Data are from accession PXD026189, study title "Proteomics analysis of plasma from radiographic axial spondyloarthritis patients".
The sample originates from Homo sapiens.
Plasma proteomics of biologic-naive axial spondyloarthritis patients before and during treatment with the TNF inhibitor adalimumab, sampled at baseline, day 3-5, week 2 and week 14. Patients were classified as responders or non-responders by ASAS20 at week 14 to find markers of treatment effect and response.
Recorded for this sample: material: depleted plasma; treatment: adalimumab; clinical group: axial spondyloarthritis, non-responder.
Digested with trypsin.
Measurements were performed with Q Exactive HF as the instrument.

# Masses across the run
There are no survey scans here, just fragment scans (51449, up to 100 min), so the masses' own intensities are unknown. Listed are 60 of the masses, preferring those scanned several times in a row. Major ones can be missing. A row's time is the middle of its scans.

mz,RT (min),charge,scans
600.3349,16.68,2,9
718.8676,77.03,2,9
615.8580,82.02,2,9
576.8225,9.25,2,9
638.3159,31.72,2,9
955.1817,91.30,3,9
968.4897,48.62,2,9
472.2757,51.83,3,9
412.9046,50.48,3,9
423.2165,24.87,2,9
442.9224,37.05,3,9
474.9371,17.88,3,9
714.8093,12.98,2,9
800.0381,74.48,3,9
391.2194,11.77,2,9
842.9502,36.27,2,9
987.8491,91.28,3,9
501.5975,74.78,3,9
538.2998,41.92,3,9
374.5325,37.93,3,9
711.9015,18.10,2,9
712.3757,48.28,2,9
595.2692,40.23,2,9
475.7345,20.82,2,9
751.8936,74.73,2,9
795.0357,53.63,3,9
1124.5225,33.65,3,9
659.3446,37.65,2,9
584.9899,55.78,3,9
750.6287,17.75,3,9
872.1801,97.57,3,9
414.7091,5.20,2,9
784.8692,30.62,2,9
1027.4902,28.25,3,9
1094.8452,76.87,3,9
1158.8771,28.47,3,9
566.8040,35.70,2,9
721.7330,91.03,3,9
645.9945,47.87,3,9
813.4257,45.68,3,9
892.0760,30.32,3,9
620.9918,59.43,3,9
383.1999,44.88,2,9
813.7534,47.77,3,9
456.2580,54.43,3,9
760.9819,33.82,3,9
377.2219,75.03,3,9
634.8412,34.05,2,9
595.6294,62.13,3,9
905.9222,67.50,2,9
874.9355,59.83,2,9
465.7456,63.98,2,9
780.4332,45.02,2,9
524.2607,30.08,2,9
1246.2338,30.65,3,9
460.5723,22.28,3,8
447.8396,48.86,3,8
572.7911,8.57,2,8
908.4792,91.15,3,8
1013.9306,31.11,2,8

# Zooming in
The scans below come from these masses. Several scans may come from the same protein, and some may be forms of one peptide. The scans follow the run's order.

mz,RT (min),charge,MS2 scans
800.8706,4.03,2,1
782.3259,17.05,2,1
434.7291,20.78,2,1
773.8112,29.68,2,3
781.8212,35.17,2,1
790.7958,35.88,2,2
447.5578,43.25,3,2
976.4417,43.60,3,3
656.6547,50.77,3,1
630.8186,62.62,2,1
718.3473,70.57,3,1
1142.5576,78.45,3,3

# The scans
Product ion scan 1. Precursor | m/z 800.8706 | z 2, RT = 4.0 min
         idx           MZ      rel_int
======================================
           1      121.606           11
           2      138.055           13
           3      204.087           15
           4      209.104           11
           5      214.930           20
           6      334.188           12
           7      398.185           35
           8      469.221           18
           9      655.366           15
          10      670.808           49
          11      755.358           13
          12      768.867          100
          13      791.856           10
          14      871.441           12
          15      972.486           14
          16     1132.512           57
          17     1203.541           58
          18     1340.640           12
Call: M(+15.99)LHAC(+57.02)TSEGSAHRK, probable
Source protein: Hepatocyte growth factor activator serine protease (HGFAC, Q04756)
Fragment annotation: 655.366 (y6); 871.441 (y8); 972.486 (y9); 1132.512 (y10); 1203.541 (y11); 670.808 (y12 2+); 398.185 (b3); 469.221 (b4); 334.188 (b3-CH4SO); 768.867 (precursor-CH4SO 2+); 791.856 (precursor-H2O 2+); 209.104 (int(HA))

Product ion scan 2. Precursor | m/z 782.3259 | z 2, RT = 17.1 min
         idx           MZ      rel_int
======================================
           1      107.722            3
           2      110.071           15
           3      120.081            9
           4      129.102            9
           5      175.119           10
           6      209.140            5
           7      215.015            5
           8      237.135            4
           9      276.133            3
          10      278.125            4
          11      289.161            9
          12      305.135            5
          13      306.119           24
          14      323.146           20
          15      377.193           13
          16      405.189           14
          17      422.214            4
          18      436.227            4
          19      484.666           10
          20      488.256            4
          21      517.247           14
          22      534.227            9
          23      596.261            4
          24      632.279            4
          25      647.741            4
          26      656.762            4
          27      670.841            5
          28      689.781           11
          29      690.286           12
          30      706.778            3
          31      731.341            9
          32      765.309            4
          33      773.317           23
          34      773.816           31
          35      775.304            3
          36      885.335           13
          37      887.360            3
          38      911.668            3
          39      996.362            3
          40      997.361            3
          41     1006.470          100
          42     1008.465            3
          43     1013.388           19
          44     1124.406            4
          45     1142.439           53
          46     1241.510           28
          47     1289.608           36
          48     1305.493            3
Call: QGHVEQC(+57.02)EC(+57.02)FGGR, secure
Source protein: Hepatocyte growth factor activator serine protease (HGFAC, Q04756)
Fragment annotation: 175.119 (y1); 289.161 (y3); 436.227 (y4); 596.261 (y5); 885.335 (y7); 1013.388 (y8); 1142.439 (y9); 1241.510 (y10); 689.781 (y11 2+); 323.146 (b3); 422.214 (b4); 996.362 (y8-NH3); 305.135 (b3-H2O); 306.119 (b3-NH3); 405.189 (b4-NH3); 534.227 (b5-NH3); 773.317 (precursor-H2O 2+); 773.816 (precursor-NH3 2+); 209.140 (int(HV-CO)); 237.135 (int(HV)); 110.071 (immonium H); 120.081 (immonium F); 690.286 (y11 2+ M+1); 997.361 (y8-NH3 M+1)

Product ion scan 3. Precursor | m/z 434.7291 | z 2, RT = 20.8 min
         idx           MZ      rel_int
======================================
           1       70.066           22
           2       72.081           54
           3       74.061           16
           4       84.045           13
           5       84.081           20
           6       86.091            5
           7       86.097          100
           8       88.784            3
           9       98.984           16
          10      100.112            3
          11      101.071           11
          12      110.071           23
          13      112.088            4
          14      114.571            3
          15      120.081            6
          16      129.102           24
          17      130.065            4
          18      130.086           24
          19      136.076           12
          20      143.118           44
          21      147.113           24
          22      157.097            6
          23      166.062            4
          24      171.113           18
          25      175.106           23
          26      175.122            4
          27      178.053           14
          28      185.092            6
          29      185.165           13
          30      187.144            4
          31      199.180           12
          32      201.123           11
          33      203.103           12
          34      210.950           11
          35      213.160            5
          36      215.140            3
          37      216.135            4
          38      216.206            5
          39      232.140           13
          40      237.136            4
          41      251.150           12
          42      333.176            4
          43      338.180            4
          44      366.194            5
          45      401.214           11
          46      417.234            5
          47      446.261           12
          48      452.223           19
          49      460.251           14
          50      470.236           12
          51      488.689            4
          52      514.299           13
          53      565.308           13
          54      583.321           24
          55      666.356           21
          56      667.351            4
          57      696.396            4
Call: TTTLNYR, favoured
Source protein: Complement factor H (CFH, P08603), if the peptide is right
Fragment annotation: 175.122 (y1); 338.180 (y2); 452.223 (y3); 565.308 (y4); 666.356 (y5); 203.103 (b2); 417.234 (b4); 185.092 (b2-H2O); 74.061 (a1); 175.106 (a2); 86.097 (immonium L/I); 112.088 (immonium R-NH3); 136.076 (immonium Y)

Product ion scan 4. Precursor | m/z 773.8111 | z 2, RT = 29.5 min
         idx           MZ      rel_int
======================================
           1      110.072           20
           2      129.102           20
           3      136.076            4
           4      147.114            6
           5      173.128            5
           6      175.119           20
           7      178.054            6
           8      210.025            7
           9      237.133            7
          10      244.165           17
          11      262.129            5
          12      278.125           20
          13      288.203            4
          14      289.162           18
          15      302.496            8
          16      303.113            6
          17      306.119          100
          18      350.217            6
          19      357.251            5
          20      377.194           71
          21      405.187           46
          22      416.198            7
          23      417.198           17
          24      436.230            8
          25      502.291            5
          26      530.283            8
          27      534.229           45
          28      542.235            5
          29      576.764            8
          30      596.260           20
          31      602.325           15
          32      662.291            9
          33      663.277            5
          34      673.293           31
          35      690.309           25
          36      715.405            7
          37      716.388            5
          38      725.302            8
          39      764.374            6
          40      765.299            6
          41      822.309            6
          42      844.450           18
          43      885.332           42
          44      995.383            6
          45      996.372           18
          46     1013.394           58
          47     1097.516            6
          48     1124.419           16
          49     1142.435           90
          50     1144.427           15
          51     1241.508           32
Relative to scan 2, the neutral mass is about 17.03 Da lighter. Shared peaks include that scan's y1, y3, y4, y5, y7, y8, y9 and y10. Shifted by that mass: that scan's b3 to 306.119, b4 to 405.187.
Call: (-17.03)-QGHVEQC(+57.02)EC(+57.02)FGGR, secure
Source protein: Hepatocyte growth factor activator serine protease (HGFAC, Q04756)
Fragment annotation: 175.119 (y1); 289.162 (y3); 436.230 (y4); 596.260 (y5); 725.302 (y6); 885.332 (y7); 1013.394 (y8); 1142.435 (y9); 1241.508 (y10); 306.119 (b3); 405.187 (b4); 534.229 (b5); 662.291 (b6); 995.383 (y8-H2O); 996.372 (y8-NH3); 1124.419 (y9-H2O); 278.125 (a3); 377.194 (a4); 765.299 (precursor-NH3 2+); 237.133 (int(HV)); 110.072 (immonium H)

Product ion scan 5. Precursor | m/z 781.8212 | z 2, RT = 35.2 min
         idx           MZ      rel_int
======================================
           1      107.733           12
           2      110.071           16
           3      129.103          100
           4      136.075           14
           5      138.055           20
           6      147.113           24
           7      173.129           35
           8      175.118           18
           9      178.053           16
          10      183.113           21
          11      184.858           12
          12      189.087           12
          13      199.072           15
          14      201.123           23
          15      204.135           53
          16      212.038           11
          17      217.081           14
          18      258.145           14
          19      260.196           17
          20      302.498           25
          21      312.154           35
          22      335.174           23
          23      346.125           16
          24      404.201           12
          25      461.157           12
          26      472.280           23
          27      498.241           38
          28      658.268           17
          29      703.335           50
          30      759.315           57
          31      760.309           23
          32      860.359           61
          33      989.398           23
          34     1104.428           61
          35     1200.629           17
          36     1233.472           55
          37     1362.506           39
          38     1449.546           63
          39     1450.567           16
Call: ISEEN(+0.98)ETTC(+57.02)YMGK, secure
Source protein: Complement factor H (CFH, P08603)
Fragment annotation: 147.113 (y1); 204.135 (y2); 335.174 (y3); 498.241 (y4); 658.268 (y5); 759.315 (y6); 860.359 (y7); 989.398 (y8); 1104.428 (y9); 1233.472 (y10); 1362.506 (y11); 1449.546 (y12); 201.123 (b2); 129.103 (y1-H2O); 183.113 (b2-H2O); 312.154 (b3-H2O); 173.129 (a2); 189.087 (int(SE-CO)); 199.072 (int(SE-H2O)); 217.081 (int(SE)); 346.125 (int(SEE)); 136.075 (immonium Y)

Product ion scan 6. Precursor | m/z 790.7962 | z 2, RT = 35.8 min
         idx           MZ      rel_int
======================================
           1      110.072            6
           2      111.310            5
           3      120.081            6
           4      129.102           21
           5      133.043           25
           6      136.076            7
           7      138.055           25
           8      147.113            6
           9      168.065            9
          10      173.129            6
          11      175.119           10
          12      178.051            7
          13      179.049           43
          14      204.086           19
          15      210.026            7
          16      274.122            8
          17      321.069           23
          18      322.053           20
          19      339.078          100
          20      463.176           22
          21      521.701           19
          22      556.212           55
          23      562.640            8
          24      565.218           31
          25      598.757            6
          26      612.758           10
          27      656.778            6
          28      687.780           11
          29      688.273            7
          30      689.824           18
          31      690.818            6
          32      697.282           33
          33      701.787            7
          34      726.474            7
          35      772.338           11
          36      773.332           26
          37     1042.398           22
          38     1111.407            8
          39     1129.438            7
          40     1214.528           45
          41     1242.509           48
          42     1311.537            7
Call: C(+39.99)YRPHC(+57.02)GQSLC(+57.02)C(+57.02), favoured
Source protein: Keratin-associated protein 4-4 (KRTAP4-4, Q9BYR3) (or a close relative), a common contaminant, if the peptide is right
Fragment annotation: 179.049 (y1); 339.078 (y2); 463.176 (b3); 697.282 (b5); 1042.398 (b8); 521.701 (b8 2+); 1129.438 (b9); 565.218 (b9 2+); 1242.509 (b10); 701.787 (b11 2+); 321.069 (y2-H2O); 1111.407 (b9-H2O); 556.212 (b9-H2O 2+); 612.758 (b10-H2O 2+); 274.122 (int(LC(+57.02))); 110.072 (immonium H); 133.043 (immonium C(cam)); 136.076 (immonium Y)

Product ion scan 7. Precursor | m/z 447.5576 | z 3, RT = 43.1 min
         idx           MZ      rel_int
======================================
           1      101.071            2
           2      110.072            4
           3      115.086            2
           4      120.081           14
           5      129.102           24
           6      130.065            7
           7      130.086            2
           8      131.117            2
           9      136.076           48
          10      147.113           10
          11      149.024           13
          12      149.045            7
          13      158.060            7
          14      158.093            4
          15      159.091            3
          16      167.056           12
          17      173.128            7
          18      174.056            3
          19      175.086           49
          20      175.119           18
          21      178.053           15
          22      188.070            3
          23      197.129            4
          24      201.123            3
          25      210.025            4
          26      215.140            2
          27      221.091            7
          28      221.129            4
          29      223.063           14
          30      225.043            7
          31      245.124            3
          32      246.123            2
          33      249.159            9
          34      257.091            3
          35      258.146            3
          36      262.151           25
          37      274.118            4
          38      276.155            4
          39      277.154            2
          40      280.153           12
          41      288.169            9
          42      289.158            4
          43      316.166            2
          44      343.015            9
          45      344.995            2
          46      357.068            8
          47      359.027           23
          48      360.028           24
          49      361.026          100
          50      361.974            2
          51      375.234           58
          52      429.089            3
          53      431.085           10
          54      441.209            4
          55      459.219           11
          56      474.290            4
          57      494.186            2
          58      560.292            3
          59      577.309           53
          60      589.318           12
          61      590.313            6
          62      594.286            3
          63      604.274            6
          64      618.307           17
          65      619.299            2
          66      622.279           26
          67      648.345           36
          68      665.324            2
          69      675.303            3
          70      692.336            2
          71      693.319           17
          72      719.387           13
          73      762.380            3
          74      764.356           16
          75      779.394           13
Call: unknown

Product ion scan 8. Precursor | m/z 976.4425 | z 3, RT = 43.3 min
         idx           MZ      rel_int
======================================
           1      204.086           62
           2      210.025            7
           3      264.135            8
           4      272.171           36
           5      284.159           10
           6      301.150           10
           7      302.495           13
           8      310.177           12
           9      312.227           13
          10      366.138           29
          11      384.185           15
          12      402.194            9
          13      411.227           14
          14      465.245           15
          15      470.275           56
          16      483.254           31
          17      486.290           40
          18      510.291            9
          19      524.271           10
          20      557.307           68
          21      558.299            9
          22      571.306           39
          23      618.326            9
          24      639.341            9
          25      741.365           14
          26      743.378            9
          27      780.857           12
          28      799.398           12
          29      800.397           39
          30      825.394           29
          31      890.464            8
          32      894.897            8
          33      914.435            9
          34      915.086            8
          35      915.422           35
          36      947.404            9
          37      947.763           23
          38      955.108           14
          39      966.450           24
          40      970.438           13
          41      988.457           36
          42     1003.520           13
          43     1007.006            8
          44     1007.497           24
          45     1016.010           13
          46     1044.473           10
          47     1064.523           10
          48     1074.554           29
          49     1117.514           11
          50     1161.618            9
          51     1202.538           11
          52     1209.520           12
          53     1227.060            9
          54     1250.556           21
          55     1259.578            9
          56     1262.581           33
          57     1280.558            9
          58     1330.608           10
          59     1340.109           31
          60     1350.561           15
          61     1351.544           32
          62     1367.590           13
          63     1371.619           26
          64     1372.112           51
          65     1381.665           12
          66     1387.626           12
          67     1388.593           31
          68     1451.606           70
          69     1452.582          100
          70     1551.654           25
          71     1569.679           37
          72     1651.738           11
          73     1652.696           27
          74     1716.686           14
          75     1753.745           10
Call: SPPEISHGVVAHM(+15.99)SDSYQ(+0.98)YGEEVTYK, secure
Source protein: Complement factor H (CFH, P08603)
Fragment annotation: 310.177 (y2); 411.227 (y3); 510.291 (y4); 639.341 (y5); 825.394 (y7); 988.457 (y8); 1117.514 (y9); 1280.558 (y10); 1367.590 (y11); 1569.679 (y13); 1716.686 (y14); 1202.538 (y21 2+); 1372.112 (y24 2+); 524.271 (b5); 1003.520 (b10); 1074.554 (b11); 780.857 (b15 2+); 970.438 (b18 2+); 1209.520 (b22 2+); 1262.581 (y10-H2O); 1350.561 (y11-NH3); 1551.654 (y13-H2O); 1652.696 (y14-CH4SO); 1340.109 (y24-CH4SO 2+); 264.135 (b3-H2O); 1250.556 (b23-NH3 2+); 955.108 (precursor-CH4SO 3+)

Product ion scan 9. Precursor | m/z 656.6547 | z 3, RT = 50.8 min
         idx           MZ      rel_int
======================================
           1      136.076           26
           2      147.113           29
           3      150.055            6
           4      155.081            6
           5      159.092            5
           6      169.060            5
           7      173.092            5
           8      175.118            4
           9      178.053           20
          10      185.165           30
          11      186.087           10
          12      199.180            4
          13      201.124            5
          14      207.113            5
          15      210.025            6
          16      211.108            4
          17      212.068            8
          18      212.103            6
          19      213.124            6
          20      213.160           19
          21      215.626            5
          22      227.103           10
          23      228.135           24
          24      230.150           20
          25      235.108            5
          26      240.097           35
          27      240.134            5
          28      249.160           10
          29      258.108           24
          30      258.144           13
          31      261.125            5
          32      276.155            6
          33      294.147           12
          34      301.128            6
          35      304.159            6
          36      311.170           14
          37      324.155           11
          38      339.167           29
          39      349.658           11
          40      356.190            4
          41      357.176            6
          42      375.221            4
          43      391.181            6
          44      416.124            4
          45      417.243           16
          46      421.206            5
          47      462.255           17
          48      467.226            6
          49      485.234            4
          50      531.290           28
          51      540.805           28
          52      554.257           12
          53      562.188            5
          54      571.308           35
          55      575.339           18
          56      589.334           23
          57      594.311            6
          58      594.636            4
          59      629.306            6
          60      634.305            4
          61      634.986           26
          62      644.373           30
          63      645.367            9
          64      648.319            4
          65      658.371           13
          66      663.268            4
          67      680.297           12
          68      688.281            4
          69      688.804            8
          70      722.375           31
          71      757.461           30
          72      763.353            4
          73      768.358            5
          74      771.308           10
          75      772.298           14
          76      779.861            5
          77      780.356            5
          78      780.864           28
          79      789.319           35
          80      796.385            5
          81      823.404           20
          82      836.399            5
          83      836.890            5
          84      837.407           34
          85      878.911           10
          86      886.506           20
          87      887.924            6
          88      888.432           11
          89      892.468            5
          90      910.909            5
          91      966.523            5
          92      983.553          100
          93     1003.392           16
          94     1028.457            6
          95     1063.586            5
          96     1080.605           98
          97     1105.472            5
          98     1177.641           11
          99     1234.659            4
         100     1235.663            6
Call: EQVQ(+0.98)SC(+57.02)GPPPELLNGNVK selected as M+1, probable
Source protein: Complement factor H (CFH, P08603)
Fragment annotation: 147.113 (y1); 417.243 (y4); 531.290 (y5); 644.373 (y6); 757.461 (y7); 886.506 (y8); 983.553 (y9); 1080.605 (y10); 540.805 (y10 2+); 1177.641 (y11); 589.334 (y11 2+); 1234.659 (y12); 258.108 (b2); 357.176 (b3); 966.523 (y9-NH3); 1063.586 (y10-NH3); 240.097 (b2-H2O); 339.167 (b3-H2O); 772.298 (b7-H2O); 324.155 (int(PPE)); 421.206 (int(PPPE)); 1235.663 (y12 M+1)

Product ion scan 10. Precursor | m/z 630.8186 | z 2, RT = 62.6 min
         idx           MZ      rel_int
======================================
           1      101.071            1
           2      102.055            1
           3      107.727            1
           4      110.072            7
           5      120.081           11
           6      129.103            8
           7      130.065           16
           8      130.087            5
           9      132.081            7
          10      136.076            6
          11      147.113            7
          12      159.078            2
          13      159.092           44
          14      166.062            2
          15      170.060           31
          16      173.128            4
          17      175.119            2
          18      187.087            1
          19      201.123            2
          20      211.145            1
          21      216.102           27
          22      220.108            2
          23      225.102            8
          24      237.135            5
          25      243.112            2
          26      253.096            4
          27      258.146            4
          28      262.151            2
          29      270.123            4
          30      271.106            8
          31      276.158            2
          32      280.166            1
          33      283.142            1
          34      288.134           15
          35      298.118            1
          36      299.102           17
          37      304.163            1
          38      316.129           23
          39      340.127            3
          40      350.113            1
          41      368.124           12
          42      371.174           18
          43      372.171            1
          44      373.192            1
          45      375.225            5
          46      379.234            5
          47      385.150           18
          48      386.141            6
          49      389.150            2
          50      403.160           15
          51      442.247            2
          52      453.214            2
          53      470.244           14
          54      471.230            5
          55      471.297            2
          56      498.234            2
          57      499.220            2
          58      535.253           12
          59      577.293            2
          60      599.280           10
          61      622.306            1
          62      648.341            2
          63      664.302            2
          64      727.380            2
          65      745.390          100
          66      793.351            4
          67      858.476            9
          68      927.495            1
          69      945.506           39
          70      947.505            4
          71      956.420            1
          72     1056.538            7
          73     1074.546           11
Call: WQ(+0.98)SIPLC(+57.02)VEK, secure
Source protein: Complement factor H (CFH, P08603)
Fragment annotation: 147.113 (y1); 276.158 (y2); 375.225 (y3); 535.253 (y4); 648.341 (y5); 745.390 (y6); 858.476 (y7); 945.506 (y8); 1074.546 (y9); 316.129 (b2); 403.160 (b3); 129.103 (y1-H2O); 130.087 (y1-NH3); 258.146 (y2-H2O); 727.380 (y6-H2O); 927.495 (y8-H2O); 1056.538 (y9-H2O); 298.118 (b2-H2O); 299.102 (b2-NH3); 385.150 (b3-H2O); 498.234 (b4-H2O); 499.220 (b4-NH3); 288.134 (a2); 622.306 (precursor-NH3 2+); 173.128 (int(SI-CO)); 201.123 (int(SI)); 211.145 (int(IP)); 371.174 (int(PLC(+57.02))); 373.192 (int(LC(+57.02)V)); 389.150 (int(C(+57.02)VE)); 470.244 (int(PLC(+57.02)V)); 102.055 (immonium E); 159.092 (immonium W)

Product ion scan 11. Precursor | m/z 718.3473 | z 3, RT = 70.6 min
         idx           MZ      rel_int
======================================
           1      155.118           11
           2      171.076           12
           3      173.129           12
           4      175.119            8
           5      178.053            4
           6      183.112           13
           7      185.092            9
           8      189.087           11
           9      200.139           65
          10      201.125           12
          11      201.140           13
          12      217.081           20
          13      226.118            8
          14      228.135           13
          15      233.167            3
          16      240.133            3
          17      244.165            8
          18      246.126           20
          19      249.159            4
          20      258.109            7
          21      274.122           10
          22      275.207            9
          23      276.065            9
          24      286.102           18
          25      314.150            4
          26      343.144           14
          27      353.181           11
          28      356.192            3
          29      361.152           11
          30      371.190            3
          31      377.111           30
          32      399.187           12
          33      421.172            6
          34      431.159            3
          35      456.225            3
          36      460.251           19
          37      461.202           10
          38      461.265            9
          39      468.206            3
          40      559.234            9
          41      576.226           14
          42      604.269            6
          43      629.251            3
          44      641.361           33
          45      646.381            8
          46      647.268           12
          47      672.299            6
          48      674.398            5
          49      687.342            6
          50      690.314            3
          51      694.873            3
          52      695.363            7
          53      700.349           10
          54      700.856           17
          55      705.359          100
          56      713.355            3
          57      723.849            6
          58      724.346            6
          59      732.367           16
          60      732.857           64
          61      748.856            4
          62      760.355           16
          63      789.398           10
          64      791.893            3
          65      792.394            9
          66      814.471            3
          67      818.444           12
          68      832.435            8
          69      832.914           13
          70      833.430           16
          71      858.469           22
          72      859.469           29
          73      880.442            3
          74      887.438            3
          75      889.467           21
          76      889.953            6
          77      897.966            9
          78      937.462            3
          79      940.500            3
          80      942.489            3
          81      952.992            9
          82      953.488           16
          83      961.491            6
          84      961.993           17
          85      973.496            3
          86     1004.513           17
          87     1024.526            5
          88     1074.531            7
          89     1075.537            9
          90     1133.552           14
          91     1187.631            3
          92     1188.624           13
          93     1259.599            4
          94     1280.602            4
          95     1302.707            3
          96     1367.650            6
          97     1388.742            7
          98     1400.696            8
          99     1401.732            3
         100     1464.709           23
Call: TDC(+57.02)LSLPSFENAIPM(+15.99)GEKK, secure
Source protein: Complement factor H (CFH, P08603)
Fragment annotation: 275.207 (y2); 461.265 (y4); 705.359 (y6); 353.181 (y6 2+); 818.444 (y7); 889.467 (y8); 732.367 (y13 2+); 832.435 (y15 2+); 217.081 (b2); 377.111 (b3); 690.314 (b6); 641.361 (y6-CH4SO); 687.342 (y6-H2O); 723.849 (y13-NH3 2+); 880.442 (y16-NH3 2+); 672.299 (b6-H2O); 189.087 (a2); 343.144 (int(C(+57.02)LS-H2O)); 361.152 (int(C(+57.02)LS)); 431.159 (int(PM(+15.99)GE)); 461.202 (int(PSFE)); 724.346 (y13-NH3 2+ M+1)

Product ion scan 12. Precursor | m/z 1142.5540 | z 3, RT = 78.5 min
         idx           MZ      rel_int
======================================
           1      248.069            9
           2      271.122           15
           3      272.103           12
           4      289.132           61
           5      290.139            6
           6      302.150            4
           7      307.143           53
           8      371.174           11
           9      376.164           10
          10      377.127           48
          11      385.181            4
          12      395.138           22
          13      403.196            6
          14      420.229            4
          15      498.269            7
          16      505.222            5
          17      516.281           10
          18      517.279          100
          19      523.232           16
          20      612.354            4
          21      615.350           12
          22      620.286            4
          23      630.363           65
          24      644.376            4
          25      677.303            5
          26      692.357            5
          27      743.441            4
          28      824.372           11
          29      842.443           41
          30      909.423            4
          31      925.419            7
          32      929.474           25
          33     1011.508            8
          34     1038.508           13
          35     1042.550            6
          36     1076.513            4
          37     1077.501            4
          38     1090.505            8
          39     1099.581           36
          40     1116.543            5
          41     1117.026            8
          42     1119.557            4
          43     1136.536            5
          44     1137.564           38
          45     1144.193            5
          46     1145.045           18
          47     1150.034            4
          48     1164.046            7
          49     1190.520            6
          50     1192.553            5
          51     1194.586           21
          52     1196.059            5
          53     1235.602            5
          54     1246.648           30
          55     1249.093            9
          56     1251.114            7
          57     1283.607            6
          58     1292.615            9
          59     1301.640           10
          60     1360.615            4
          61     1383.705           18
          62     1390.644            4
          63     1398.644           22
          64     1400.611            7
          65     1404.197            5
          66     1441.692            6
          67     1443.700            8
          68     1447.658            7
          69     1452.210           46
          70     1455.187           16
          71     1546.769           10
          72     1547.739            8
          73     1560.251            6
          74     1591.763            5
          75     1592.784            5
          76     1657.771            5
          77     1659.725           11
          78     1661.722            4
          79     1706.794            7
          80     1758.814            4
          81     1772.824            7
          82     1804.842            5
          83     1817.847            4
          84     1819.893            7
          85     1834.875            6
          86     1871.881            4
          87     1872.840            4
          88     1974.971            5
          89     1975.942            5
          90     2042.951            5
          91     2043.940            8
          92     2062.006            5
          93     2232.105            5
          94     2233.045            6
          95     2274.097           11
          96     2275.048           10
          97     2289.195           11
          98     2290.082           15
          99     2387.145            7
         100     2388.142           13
Call: FSC(+57.02)KPGFTIVGPNSVQC(+57.02)YHFGLSPDLPIC(+57.02)K, secure
Source protein: Complement factor H (CFH, P08603)
Fragment annotation: 307.143 (y2); 420.229 (y3); 517.279 (y4); 630.363 (y5); 842.443 (y7); 929.474 (y8); 1042.550 (y9); 1099.581 (y10); 1246.648 (y11); 1383.705 (y12); 692.357 (y12 2+); 1546.769 (y13); 1706.794 (y14); 1834.875 (y15); 1116.543 (y19 2+); 1145.045 (y20 2+); 2388.142 (y21); 1251.114 (y22 2+); 1301.640 (y23 2+); 1452.210 (y26 2+); 395.138 (b3); 523.232 (b4); 620.286 (b5); 677.303 (b6); 824.372 (b7); 925.419 (b8); 1038.508 (b9); 1137.564 (b10); 1194.586 (b11); 2042.951 (b18); 1090.505 (b19 2+); 1164.046 (b20 2+); 1192.553 (b21 2+); 1249.093 (b22 2+); 1292.615 (b23 2+); 1398.644 (b25 2+); 1455.187 (b26 2+); 1560.251 (b28 2+); 289.132 (y2-H2O); 403.196 (y3-NH3); 1817.847 (y15-NH3); 909.423 (y15-NH3 2+); 1443.700 (y26-NH3 2+); 377.127 (b3-H2O); 505.222 (b4-H2O); 1119.557 (b10-H2O); 1283.607 (b23-H2O 2+); 1136.536 (precursor-H2O 3+); 248.069 (int(SC(+57.02))); 302.150 (int(PGF)); 371.174 (int(PIC(+57.02))); 376.164 (int(SC(+57.02)K)); 516.281 (int(PGFTI)); 615.350 (int(PGFTIV)); 2043.940 (b18 M+1)

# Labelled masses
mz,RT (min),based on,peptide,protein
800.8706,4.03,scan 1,M(+15.99)LHAC(+57.02)TSEGSAHRK,HGFAC
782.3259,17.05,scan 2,QGHVEQC(+57.02)EC(+57.02)FGGR,HGFAC
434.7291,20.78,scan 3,TTTLNYR (uncertain),"CFH, if the peptide is right"
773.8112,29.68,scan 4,(-17.03)-QGHVEQC(+57.02)EC(+57.02)FGGR,HGFAC
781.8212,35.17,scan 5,ISEEN(+0.98)ETTC(+57.02)YMGK,CFH
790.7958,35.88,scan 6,C(+39.99)YRPHC(+57.02)GQSLC(+57.02)C(+57.02) (uncertain),"KRTAP4-4 (or a close relative), a contaminant, if the peptide is right"
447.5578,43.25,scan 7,not assigned,-
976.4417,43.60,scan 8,SPPEISHGVVAHM(+15.99)SDSYQ(+0.98)YGEEVTYK,CFH
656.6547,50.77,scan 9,EQVQ(+0.98)SC(+57.02)GPPPELLNGNVK selected as M+1,CFH
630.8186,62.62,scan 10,WQ(+0.98)SIPLC(+57.02)VEK,CFH
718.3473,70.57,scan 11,TDC(+57.02)LSLPSFENAIPM(+15.99)GEKK,CFH
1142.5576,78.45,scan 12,FSC(+57.02)KPGFTIVGPNSVQC(+57.02)YHFGLSPDLPIC(+57.02)K,CFH

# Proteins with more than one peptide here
- Scans 1, 2 and 4: 2 peptides of Hepatocyte growth factor activator serine protease (HGFAC, Q04756). These scans cover residues 118-131 and 222-234 of its 655 residues.
- Scans 5, 8, 9, 10, 11 and 12: 6 peptides of Complement factor H (CFH, P08603). These scans cover residues 595-642, 858-867, 907-919, 933-958 and 987-1005 of its 1231 residues. Scan 3 may belong here too.